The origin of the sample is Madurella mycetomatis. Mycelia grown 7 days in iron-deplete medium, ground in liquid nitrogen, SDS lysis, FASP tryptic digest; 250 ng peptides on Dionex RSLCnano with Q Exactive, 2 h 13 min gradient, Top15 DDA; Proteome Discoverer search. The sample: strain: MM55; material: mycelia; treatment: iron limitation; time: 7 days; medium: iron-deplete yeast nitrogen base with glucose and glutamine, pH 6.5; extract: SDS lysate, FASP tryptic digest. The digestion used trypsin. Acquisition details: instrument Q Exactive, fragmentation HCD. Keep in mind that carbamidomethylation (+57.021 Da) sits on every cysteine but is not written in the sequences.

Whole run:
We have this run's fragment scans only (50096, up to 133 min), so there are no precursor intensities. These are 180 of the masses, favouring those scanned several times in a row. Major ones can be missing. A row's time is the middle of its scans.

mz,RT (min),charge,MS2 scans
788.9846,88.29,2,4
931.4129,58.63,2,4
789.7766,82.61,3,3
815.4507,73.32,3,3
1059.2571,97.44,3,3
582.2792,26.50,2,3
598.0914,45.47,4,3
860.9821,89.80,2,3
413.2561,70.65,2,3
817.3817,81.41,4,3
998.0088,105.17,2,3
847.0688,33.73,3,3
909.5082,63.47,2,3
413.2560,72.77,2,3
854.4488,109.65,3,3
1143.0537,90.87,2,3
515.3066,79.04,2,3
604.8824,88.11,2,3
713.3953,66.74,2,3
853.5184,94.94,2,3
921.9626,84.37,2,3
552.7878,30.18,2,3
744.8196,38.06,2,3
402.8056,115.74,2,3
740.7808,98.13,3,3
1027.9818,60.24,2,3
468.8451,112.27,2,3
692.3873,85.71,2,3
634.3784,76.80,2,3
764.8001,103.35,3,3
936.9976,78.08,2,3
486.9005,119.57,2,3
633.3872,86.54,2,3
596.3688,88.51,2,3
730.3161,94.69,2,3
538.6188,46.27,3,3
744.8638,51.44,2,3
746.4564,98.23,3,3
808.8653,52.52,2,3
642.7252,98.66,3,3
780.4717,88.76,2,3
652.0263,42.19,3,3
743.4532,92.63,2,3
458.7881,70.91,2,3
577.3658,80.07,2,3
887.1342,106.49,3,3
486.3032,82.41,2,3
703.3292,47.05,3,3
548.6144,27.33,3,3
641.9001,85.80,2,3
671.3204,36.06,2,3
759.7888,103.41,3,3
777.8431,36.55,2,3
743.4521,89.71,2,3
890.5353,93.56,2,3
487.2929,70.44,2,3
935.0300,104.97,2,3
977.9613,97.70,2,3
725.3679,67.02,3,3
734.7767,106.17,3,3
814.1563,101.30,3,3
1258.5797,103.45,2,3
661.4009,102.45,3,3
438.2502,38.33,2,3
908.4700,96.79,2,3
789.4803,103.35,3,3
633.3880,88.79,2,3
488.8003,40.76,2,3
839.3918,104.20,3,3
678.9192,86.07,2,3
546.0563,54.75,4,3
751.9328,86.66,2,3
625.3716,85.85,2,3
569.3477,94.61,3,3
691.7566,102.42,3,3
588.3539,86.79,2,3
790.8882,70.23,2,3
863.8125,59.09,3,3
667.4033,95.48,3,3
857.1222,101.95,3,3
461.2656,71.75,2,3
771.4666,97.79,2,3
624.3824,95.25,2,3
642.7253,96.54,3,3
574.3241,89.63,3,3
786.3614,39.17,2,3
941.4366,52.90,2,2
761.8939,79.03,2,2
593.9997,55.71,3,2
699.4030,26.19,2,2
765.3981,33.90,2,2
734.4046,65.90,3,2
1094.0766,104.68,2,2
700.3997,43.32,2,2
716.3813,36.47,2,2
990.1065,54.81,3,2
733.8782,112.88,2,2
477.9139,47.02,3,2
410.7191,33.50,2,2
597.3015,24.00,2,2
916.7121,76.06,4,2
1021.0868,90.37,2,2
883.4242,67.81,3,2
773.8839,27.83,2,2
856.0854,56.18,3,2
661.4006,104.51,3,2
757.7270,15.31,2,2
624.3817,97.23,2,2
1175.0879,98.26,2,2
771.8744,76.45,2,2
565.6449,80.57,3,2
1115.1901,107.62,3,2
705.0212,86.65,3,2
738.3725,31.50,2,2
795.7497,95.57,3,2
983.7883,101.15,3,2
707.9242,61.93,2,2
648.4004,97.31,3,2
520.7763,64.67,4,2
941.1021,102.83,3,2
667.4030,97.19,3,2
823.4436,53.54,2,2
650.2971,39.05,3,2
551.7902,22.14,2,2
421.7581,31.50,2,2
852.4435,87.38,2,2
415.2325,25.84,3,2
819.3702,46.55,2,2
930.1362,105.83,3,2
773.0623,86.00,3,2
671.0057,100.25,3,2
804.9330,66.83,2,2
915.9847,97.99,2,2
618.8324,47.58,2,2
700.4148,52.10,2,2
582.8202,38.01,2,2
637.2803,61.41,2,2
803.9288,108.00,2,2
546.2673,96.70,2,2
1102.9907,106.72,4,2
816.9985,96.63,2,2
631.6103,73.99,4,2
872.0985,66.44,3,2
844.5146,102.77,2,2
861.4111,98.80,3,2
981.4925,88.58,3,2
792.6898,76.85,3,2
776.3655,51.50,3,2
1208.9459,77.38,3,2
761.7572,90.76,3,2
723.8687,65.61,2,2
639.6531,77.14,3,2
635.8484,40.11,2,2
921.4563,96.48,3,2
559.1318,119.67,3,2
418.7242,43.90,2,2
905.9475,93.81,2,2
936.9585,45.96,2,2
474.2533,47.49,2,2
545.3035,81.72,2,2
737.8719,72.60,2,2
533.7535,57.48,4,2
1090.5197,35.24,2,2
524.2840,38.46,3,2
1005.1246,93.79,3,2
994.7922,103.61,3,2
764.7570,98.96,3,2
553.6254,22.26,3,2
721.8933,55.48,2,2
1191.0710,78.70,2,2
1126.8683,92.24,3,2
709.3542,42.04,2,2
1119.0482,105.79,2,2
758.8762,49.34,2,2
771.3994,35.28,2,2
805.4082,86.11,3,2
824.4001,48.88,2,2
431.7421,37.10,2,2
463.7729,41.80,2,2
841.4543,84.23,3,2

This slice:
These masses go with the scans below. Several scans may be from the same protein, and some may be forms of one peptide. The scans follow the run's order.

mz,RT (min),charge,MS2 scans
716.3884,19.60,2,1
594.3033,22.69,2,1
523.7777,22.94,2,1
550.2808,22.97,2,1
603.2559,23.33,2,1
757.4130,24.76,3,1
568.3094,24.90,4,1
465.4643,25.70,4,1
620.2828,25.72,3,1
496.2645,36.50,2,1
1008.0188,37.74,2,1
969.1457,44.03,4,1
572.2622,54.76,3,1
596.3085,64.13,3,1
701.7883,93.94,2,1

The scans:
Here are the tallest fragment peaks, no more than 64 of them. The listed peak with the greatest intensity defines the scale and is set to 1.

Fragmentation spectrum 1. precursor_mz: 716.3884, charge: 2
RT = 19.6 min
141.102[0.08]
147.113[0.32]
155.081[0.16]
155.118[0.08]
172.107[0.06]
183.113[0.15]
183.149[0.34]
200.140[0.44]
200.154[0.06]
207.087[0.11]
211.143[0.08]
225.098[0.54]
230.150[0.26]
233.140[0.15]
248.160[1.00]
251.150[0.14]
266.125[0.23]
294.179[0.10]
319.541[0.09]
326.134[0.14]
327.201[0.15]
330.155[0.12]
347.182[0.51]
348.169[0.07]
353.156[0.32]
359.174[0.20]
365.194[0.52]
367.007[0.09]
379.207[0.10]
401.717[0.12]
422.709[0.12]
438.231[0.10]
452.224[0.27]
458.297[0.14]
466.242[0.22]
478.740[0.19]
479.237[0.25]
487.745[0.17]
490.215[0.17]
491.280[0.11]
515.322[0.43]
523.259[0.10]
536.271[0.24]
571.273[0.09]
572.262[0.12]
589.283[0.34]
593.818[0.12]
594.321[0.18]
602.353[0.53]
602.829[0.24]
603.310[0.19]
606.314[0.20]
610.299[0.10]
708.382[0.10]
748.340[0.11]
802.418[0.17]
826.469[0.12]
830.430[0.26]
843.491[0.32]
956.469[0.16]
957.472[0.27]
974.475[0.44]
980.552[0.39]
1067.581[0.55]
Marked peaks:
y1 147.113
int. GP 155.081
int. PI-CO 183.149
a2 200.140
int. HS-H2O 207.087
int. PI 211.143
int. HS 225.098
y2-H2O 230.150
y2 248.160
int. LH 251.150
int. HQ 266.125
b3-H2O 347.182
b3-NH3 348.169
int. SHQ 353.156
b6++ 359.174
b3 365.194
int. HQI 379.207
b4 452.224
y4 458.297
int. SHQI 466.242
b9-H2O++ 478.740
b9-NH3++ 479.237
b9++ 487.745
int. HSHQ 490.215
y5 515.322
b10++ 536.271
b5-H2O 571.273
b5-NH3 572.262
b5 589.283
y11-H2O++ 593.818
y6 602.353
y11++ 602.829
y8-NH3 826.469
b7 830.430
y8 843.491
b9-H2O 956.469
b9 974.475
y9 980.552
y10 1067.581
Rank 1: NLHSHQISGPITK - 99%
Source protein: Dolichyl-phosphate-mannose--protein mannosyltransferase (MMYC01_201414, A0A175WBP6)

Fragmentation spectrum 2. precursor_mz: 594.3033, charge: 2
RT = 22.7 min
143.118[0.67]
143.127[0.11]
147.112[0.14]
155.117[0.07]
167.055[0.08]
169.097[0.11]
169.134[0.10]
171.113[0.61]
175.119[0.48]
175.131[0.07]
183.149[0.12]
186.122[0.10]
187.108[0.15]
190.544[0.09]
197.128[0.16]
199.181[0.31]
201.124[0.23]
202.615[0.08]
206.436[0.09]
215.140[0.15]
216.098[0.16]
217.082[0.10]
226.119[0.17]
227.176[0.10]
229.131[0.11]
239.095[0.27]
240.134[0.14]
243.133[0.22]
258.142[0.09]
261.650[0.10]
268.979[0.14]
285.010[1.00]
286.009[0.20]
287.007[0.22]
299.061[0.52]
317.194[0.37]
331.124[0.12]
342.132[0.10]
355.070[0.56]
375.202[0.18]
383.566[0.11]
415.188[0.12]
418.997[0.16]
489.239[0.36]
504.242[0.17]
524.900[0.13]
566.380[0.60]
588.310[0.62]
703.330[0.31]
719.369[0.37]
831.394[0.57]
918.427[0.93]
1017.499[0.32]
Marked peaks:
a2 143.118
int. VS-H2O 169.097
b2 171.113
y1 175.119
int. VS 187.108
int. SGA 216.098
y2-NH3 229.131
y3 317.194
int. SGAD 331.124
y5 489.239
y6 588.310
y7 703.330
y9 831.394
y10 918.427
y11 1017.499
Rank 1: AVVSGADVGDAAR - 99%
Source protein: Dolichyl-phosphate-mannose--protein mannosyltransferase (MMYC01_201414, A0A175WBP6)

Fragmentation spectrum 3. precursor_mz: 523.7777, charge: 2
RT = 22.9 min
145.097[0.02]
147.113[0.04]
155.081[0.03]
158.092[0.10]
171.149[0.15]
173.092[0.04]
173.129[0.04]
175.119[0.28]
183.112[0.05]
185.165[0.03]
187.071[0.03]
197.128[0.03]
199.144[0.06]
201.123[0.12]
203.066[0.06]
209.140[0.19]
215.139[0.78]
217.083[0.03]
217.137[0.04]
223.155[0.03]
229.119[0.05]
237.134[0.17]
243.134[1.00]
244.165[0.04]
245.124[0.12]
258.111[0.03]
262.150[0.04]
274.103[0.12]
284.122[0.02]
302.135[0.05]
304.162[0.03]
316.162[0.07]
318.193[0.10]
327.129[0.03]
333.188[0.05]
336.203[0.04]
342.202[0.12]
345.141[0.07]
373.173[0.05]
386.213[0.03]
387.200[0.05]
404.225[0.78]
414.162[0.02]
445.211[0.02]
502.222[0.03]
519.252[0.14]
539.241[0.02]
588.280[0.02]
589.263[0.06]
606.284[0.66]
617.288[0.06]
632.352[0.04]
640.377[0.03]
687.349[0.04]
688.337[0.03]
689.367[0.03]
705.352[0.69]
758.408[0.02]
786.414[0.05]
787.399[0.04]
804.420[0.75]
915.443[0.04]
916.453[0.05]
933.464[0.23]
Marked peaks:
y1-NH3 158.092
int. VV-CO 171.149
y1 175.119
int. DA 187.071
int. VV 199.144
int. EV-CO 201.123
int. SD 203.066
a2 215.139
int. EV 229.119
b2 243.134
y2-NH3 245.124
int. DAA 258.111
y2 262.150
int. SDA 274.103
int. VSD-H2O 284.122
int. VSD 302.135
y3-NH3 316.162
y3 333.188
b3 342.202
int. SDAA 345.141
int. VSDA 373.173
y4-H2O 386.213
y4-NH3 387.200
y4 404.225
y5-NH3 502.222
y5 519.252
y6-NH3 589.263
y6 606.284
y7 705.352
y8-H2O 786.414
y8-NH3 787.399
y8 804.420
y9 933.464
Rank 1: IEVVSDAASR - 99%
Source protein: Dolichyl-phosphate-mannose--protein mannosyltransferase (MMYC01_201414, A0A175WBP6)

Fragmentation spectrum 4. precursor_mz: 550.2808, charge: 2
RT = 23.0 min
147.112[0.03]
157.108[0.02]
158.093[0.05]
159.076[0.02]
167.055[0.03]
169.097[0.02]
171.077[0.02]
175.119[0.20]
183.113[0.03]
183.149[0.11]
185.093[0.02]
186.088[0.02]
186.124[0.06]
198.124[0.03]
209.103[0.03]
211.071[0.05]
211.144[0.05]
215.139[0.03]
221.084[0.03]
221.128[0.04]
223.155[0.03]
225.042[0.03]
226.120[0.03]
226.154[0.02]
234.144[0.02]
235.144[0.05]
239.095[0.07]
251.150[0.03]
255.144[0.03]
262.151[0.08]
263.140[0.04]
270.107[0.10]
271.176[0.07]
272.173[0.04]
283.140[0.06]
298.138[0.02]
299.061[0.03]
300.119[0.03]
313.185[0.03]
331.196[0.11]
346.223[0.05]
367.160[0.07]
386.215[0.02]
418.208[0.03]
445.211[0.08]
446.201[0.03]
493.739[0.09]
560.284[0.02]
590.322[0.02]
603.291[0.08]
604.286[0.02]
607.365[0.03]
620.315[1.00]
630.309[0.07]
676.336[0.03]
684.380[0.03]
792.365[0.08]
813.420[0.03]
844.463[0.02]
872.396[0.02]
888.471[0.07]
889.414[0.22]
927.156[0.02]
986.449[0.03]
Marked peaks:
y1-H2O 157.108
y1-NH3 158.093
y1 175.119
a2 183.149
int. GQ 186.088
b2 211.144
int. PGD 270.107
int. PGQ 283.140
int. PPGD 367.160
y8++ 445.211
int. PGQY 446.201
y9++ 493.739
y5-NH3 603.291
y5 620.315
y7 792.365
y8-NH3 872.396
y8 889.414
Rank 1: LPPGDPGQYR - 90%
Source protein: Dolichyl-phosphate-mannose--protein mannosyltransferase (MMYC01_201414, A0A175WBP6)

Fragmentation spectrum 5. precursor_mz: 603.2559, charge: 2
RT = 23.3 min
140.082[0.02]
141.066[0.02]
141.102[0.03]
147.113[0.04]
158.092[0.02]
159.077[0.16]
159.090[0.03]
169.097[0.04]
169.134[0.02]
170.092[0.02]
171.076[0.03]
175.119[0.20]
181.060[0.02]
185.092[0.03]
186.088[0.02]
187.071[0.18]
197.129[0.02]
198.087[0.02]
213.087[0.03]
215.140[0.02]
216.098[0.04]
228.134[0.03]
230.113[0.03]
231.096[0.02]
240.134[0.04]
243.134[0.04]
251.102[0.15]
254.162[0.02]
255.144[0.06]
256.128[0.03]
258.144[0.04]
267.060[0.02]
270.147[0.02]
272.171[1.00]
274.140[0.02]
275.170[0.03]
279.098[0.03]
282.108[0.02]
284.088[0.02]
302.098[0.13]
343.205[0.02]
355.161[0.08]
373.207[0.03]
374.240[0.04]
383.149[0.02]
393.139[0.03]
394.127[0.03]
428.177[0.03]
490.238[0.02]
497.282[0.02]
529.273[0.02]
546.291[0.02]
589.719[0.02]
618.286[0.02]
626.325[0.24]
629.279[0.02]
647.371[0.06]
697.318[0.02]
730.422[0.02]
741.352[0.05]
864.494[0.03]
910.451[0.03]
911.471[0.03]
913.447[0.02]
Marked peaks:
int. PA-CO 141.102
y1-NH3 158.092
a2 159.077
int. PA 169.097
y1 175.119
int. DP-CO 185.092
b2 187.071
int. DP 213.087
int. PAA 240.134
int. DY-CO 251.102
y2-H2O 254.162
y2-NH3 255.144
y2 272.171
int. DY 279.098
b3-H2O 284.088
b3 302.098
int. DPAA 355.161
int. DYD 394.127
y5 529.273
y6 626.325
y7 741.352
Rank 1: DADYDPAADPR - 99%
Source protein: Dolichyl-phosphate-mannose--protein mannosyltransferase (MMYC01_201414, A0A175WBP6)

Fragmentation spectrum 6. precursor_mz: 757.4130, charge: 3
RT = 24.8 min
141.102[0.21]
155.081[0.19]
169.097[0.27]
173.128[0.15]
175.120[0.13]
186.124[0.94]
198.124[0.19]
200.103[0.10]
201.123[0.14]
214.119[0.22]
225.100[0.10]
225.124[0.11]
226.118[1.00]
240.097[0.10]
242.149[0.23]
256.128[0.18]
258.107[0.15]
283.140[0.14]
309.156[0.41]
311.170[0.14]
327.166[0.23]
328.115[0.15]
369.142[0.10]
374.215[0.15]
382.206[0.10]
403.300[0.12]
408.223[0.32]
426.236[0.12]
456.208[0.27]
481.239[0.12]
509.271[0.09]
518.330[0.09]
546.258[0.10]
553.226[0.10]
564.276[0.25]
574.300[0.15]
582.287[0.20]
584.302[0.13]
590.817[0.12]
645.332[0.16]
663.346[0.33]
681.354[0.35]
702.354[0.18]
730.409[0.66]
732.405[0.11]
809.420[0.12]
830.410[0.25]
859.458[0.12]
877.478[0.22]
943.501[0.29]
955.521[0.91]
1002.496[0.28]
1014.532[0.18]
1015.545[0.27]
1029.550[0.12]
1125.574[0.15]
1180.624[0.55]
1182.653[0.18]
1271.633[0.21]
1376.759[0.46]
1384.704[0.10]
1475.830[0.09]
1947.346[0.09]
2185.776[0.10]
Marked peaks:
a2 186.124
b2 214.119
int. PGT 256.128
int. TPQ-H2O 309.156
b3 311.170
int. TPQ 327.166
int. PDD 328.115
y3 403.300
int. PQTV 426.236
int. PDDK 456.208
int. PGTPQ 481.239
y4 518.330
int. PQPDD 553.226
int. PGTPQT 582.287
int. PDDKK 584.302
y10++ 590.817
y6 730.409
y17-NH3++ 943.501
y8 955.521
y10 1180.624
y12 1376.759
y13 1475.830
Rank 1: NVPGTPQTVPVPQPQPDDKKK - 90%
Source protein: Dolichyl-phosphate-mannose--protein mannosyltransferase (MMYC01_201414, A0A175WBP6)

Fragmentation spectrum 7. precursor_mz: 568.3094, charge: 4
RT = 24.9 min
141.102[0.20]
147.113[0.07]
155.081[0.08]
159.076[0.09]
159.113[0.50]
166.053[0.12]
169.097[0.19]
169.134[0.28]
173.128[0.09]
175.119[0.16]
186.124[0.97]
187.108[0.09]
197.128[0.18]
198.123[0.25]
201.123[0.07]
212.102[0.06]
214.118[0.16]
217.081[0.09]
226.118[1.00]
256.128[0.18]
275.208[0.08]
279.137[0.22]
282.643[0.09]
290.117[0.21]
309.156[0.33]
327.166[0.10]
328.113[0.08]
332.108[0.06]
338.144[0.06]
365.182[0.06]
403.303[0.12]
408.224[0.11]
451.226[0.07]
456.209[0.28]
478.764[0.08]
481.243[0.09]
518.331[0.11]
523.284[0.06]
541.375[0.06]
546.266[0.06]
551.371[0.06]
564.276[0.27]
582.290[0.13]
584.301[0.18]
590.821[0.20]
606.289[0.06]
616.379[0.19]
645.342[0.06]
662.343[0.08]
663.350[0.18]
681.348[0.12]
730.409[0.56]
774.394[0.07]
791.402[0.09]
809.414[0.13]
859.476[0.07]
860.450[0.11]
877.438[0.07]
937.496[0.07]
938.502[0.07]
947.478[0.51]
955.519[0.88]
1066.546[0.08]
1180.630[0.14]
The same neutral mass as scan 6, in a different charge state and at about the same time. Recurring here: that scan's b2, y3, y4, y6, y8, y10 and y10++.
Marked peaks:
y1 147.113
a2 186.124
b2 214.118
int. PGT 256.128
y2 275.208
int. TPQ-H2O 309.156
int. TPQ 327.166
int. PDD 328.113
y3 403.303
b5-H2O 451.226
int. PDDK 456.209
int. PGTPQ 481.243
y4 518.331
int. PQTVP 523.284
int. PGTPQT 582.290
int. PDDKK 584.301
y10++ 590.821
y6 730.409
b9-NH3 877.438
y8-NH3 938.502
y8 955.519
y9-NH3 1066.546
y10 1180.630
Rank 1: NVPGTPQTVPVPQPQPDDKKK - 90%
Source protein: Dolichyl-phosphate-mannose--protein mannosyltransferase (MMYC01_201414, A0A175WBP6)

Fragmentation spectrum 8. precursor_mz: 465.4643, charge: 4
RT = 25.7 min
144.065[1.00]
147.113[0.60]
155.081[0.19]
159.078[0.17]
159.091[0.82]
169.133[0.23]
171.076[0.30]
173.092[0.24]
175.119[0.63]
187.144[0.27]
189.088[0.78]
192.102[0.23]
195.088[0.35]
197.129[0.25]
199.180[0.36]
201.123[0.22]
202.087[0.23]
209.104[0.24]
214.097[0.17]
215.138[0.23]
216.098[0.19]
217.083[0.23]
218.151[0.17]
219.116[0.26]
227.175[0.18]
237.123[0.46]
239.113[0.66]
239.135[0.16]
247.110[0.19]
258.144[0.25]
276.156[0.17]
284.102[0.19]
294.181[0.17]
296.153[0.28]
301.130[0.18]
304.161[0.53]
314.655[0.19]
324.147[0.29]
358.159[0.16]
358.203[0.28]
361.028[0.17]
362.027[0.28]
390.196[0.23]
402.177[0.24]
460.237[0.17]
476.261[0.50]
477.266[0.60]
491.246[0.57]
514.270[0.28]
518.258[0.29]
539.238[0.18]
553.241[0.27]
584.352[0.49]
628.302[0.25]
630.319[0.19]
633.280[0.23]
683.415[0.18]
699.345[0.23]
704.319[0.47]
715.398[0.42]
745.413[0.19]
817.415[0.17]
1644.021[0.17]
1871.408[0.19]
Marked peaks:
y1 147.113
immonium W 159.091
a2 189.088
b2 217.083
y4-H2O++ 237.123
y2-H2O 258.144
y2 276.156
y5++ 314.655
y3 390.196
int. YTH 402.177
y4 491.246
int. THWN 539.238
y5 628.302
y6 699.345
Rank 1: DTYTHWNIEAHTNEK - 99%
Source protein: Dolichyl-phosphate-mannose--protein mannosyltransferase (MMYC01_201414, A0A175WBP6)

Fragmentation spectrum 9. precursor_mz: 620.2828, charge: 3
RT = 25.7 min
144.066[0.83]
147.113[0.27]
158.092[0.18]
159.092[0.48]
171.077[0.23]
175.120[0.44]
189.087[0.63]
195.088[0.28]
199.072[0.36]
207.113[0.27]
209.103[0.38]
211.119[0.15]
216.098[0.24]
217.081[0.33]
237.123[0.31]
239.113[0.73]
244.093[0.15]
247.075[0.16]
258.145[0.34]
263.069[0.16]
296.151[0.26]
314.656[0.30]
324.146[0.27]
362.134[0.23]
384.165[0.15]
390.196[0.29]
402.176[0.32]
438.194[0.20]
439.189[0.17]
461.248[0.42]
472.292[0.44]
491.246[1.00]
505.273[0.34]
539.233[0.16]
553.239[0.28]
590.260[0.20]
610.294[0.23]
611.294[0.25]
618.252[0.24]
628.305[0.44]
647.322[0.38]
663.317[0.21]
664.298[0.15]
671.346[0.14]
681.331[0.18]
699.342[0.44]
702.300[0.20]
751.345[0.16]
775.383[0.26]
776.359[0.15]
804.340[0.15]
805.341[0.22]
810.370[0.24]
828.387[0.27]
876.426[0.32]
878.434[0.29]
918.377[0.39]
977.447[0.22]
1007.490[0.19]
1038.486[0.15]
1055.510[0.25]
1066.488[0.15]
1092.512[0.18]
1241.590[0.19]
Same neutral mass as scan 8, at another charge and at about the same time. The peaks in common include scan 8's b2, y1, y3, y4, y5, y5++ and y6.
Marked peaks:
y1 147.113
immonium W 159.092
a2 189.087
b2-H2O 199.072
int. AH 209.103
int. TH-CO 211.119
int. TN 216.098
b2 217.081
y4-H2O++ 237.123
int. TH 239.113
int. NE 244.093
y2-H2O 258.145
int. HW-CO 296.151
y5++ 314.656
int. HW 324.146
b3-H2O 362.134
int. YTH-H2O 384.165
y3 390.196
int. YTH 402.176
y4 491.246
int. THWN 539.233
a5 590.260
y5-H2O 610.294
b5 618.252
y5 628.305
y6-H2O 681.331
y6 699.342
b6 804.340
y7-H2O 810.370
y7 828.387
b7 918.377
y9-NH3 1038.486
y9 1055.510
y10 1241.590
Rank 1: DTYTHWNIEAHTNEK - 99%
Source protein: Dolichyl-phosphate-mannose--protein mannosyltransferase (MMYC01_201414, A0A175WBP6)

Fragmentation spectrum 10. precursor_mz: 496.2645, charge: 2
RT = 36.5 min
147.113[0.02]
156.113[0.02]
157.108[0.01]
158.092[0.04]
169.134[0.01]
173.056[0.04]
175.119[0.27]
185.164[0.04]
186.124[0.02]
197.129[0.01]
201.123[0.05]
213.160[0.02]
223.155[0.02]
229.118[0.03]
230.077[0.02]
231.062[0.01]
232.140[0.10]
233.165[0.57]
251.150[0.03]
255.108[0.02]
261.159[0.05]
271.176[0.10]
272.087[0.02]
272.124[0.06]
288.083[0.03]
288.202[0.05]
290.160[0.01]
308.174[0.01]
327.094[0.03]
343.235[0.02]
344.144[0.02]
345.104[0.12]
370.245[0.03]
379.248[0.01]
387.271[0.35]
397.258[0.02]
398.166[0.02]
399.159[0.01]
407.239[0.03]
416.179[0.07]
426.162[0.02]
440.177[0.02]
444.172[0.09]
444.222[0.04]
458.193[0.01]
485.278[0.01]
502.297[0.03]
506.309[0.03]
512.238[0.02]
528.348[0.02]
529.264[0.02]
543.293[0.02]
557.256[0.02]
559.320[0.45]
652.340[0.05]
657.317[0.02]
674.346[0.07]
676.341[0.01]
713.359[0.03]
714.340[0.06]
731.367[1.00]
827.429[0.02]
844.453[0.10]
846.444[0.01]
Marked peaks:
y1-H2O 157.108
y1-NH3 158.092
int. GD 173.056
y1 175.119
int. VI-CO 185.164
int. VI 213.160
int. GDG 230.077
a2 233.165
b2 261.159
y2-NH3 271.176
int. GDV 272.124
int. DGD 288.083
y2 288.202
int. GDGD 345.104
y3-NH3 370.245
y3 387.271
y4 502.297
y5 559.320
y6-NH3 657.317
y6 674.346
y7-H2O 713.359
y7-NH3 714.340
y7 731.367
y8-NH3 827.429
y8 844.453
Rank 1: FIGDGDVIR - 99%
Source protein: Dolichyl-phosphate-mannose--protein mannosyltransferase (MMYC01_201414, A0A175WBP6)

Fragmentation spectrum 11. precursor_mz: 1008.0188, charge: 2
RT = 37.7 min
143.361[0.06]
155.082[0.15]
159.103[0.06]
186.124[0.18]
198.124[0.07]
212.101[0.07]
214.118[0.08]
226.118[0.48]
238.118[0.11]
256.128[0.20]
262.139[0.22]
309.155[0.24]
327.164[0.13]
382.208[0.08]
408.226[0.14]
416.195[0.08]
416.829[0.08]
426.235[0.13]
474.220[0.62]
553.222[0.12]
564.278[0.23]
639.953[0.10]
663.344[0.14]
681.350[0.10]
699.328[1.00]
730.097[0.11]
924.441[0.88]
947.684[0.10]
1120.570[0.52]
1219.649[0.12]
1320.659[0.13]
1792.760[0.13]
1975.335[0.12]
Marked peaks:
int. PG 155.082
a2 186.124
int. PQ-CO 198.124
b2 214.118
int. PQ 226.118
int. PGT-H2O 238.118
int. PGT 256.128
y2 262.139
int. TPQ-H2O 309.155
int. TPQ 327.164
int. PQTV 426.235
y4 474.220
int. PQPDD 553.222
y6 699.328
y8 924.441
y10 1120.570
Rank 1: NVPGTPQTVPVPQPQPDDK via the M+1 peak - 90%
Source protein: Dolichyl-phosphate-mannose--protein mannosyltransferase (MMYC01_201414, A0A175WBP6)

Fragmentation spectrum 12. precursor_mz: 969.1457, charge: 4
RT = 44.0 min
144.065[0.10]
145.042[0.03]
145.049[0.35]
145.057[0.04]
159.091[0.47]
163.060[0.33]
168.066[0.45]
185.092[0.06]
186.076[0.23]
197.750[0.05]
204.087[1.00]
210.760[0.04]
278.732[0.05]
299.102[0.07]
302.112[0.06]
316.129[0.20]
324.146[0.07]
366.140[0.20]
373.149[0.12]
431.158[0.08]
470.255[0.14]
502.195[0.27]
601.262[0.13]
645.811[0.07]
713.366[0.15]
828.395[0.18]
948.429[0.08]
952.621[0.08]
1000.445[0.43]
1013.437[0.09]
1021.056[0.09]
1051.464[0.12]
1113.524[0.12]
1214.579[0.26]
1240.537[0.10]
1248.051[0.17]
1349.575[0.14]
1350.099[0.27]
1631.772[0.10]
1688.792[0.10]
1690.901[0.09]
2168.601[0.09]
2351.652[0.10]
Marked peaks:
HexNAc fragment oxonium 144.065
immonium W 159.091
HexNAc-2H2O oxonium 168.066
HexNAc-H2O oxonium 186.076
HexNAc oxonium 204.087
int. DW 302.112
int. WE 316.129
int. HW 324.146
HexHexNAc oxonium 366.140
b3 373.149
int. DWE 431.158
y3 470.255
b4 502.195
b5 601.262
y5 713.366
y6 828.395
y8 1000.445
b18++ 1013.437
y9 1113.524
y10 1214.579
Y0++ 1248.051
Y1++ 1349.575
Rank 1: ADWEVSCYGN[+1378.4757]VTIGDDKDHWK - 90%
Source protein: Dolichyl-phosphate-mannose--protein mannosyltransferase (MMYC01_201414, A0A175WBP6)

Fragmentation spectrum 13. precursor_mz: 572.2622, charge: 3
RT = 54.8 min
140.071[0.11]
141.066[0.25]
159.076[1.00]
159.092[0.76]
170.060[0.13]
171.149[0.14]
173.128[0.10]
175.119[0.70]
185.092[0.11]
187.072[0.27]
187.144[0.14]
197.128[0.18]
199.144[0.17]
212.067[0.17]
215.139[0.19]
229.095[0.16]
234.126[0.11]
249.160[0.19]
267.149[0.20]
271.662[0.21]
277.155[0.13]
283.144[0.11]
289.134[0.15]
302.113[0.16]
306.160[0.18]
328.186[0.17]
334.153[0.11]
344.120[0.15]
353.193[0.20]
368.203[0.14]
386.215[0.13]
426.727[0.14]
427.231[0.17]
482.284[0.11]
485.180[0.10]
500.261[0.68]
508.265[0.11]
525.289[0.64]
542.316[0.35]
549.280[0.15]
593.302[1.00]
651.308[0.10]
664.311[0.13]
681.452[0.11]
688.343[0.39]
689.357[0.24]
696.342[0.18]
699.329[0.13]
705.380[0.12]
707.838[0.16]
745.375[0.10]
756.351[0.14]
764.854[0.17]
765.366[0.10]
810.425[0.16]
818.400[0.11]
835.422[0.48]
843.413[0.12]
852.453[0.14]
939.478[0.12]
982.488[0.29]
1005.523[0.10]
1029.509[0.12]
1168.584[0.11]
Marked peaks:
a2 159.076
immonium W 159.092
y1 175.119
b2 187.072
int. NN 229.095
y4++ 271.662
int. DW 302.113
int. WF-CO 306.160
int. WF 334.153
int. NND 344.120
y5++ 353.193
int. PNR 368.203
y6++ 426.727
y7++ 500.261
y4-NH3 525.289
y4 542.316
y8++ 593.302
y10-NH3++ 699.329
y5 705.380
y10++ 707.838
y11-NH3++ 756.351
y11++ 764.854
y6-NH3 835.422
y6 852.453
y7-NH3 982.488
Rank 1: DANNDWFFYPNRR - 99%
Source protein: Dolichyl-phosphate-mannose--protein mannosyltransferase (MMYC01_201414, A0A175WBP6)

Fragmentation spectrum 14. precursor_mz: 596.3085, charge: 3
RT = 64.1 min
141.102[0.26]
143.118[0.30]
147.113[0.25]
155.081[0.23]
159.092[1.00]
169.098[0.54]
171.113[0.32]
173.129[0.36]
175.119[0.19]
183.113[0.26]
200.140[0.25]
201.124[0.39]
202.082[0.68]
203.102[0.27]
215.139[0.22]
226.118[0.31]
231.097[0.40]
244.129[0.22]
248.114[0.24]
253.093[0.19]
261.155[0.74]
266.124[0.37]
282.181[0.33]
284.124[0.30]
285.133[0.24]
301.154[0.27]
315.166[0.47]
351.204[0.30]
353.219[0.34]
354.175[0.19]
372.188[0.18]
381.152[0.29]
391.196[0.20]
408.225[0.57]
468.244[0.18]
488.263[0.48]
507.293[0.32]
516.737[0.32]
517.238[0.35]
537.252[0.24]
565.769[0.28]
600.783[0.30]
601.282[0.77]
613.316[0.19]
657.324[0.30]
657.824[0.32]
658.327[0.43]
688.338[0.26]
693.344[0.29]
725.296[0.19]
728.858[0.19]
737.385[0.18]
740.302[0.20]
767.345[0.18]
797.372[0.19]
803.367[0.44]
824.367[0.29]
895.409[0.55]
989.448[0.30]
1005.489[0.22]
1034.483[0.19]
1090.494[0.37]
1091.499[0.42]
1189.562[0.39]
Marked peaks:
a2 143.118
y1 147.113
immonium W 159.092
b2 171.113
int. LSN 315.166
y3 351.204
b4-H2O 353.219
int. GLSN 372.188
b5-NH3 468.244
y4 488.263
y6 688.338
y7 803.367
y8 989.448
y9 1090.494
y9 iso1 1091.499
y10 1189.562
Rank 1: IGLSNIVTWDEAHFGK - 99%
Source protein: Dolichyl-phosphate-mannose--protein mannosyltransferase (MMYC01_201414, A0A175WBP6)

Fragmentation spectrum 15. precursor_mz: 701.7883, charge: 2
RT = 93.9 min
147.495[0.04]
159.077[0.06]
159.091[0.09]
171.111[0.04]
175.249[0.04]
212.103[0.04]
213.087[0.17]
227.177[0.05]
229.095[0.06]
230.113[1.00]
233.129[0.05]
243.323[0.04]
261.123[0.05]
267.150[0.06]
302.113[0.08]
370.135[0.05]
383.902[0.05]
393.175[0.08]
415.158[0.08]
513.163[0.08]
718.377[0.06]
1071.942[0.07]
Marked peaks:
a2 159.077
immonium W 159.091
y2-H2O 212.103
y2-NH3 213.087
int. NN 229.095
y2 230.113
int. YP-CO 233.129
int. YP 261.123
int. DW 302.113
y3 393.175
b4 415.158
b5-NH3 513.163
Rank 1: DANNDWFFYPN - 90%
Source protein: Dolichyl-phosphate-mannose--protein mannosyltransferase (MMYC01_201414, A0A175WBP6)

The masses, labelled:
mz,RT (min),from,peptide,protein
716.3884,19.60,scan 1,NLHSHQISGPITK,Dolichyl-phosphate-mannose--protein mannosyltransferase (A0A175WBP6)
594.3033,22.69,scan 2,AVVSGADVGDAAR,Dolichyl-phosphate-mannose--protein mannosyltransferase (A0A175WBP6)
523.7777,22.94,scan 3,IEVVSDAASR,Dolichyl-phosphate-mannose--protein mannosyltransferase (A0A175WBP6)
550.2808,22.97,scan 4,LPPGDPGQYR,Dolichyl-phosphate-mannose--protein mannosyltransferase (A0A175WBP6)
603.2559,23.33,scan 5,DADYDPAADPR,Dolichyl-phosphate-mannose--protein mannosyltransferase (A0A175WBP6)
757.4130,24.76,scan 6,NVPGTPQTVPVPQPQPDDKKK,Dolichyl-phosphate-mannose--protein mannosyltransferase (A0A175WBP6)
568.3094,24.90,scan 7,NVPGTPQTVPVPQPQPDDKKK,Dolichyl-phosphate-mannose--protein mannosyltransferase (A0A175WBP6)
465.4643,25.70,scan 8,DTYTHWNIEAHTNEK,Dolichyl-phosphate-mannose--protein mannosyltransferase (A0A175WBP6)
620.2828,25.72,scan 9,DTYTHWNIEAHTNEK,Dolichyl-phosphate-mannose--protein mannosyltransferase (A0A175WBP6)
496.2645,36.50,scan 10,FIGDGDVIR,Dolichyl-phosphate-mannose--protein mannosyltransferase (A0A175WBP6)
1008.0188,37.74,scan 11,NVPGTPQTVPVPQPQPDDK via the M+1 peak,Dolichyl-phosphate-mannose--protein mannosyltransferase (A0A175WBP6)
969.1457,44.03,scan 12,ADWEVSCYGN[+1378.4757]VTIGDDKDHWK,Dolichyl-phosphate-mannose--protein mannosyltransferase (A0A175WBP6)
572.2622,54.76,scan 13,DANNDWFFYPNRR,Dolichyl-phosphate-mannose--protein mannosyltransferase (A0A175WBP6)
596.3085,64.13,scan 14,IGLSNIVTWDEAHFGK,Dolichyl-phosphate-mannose--protein mannosyltransferase (A0A175WBP6)
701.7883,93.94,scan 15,DANNDWFFYPN,Dolichyl-phosphate-mannose--protein mannosyltransferase (A0A175WBP6)

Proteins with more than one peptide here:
- Scans 1, 2, 3, 4, 5, 6, 7, 8, 9, 10, 11, 12, 13, 14 and 15: 13 peptides of Dolichyl-phosphate-mannose--protein mannosyltransferase (MMYC01_201414, A0A175WBP6). These scans cover residues 9-21, 24-44, 79-94, 380-412, 421-464 and 514-538 of its 743 residues.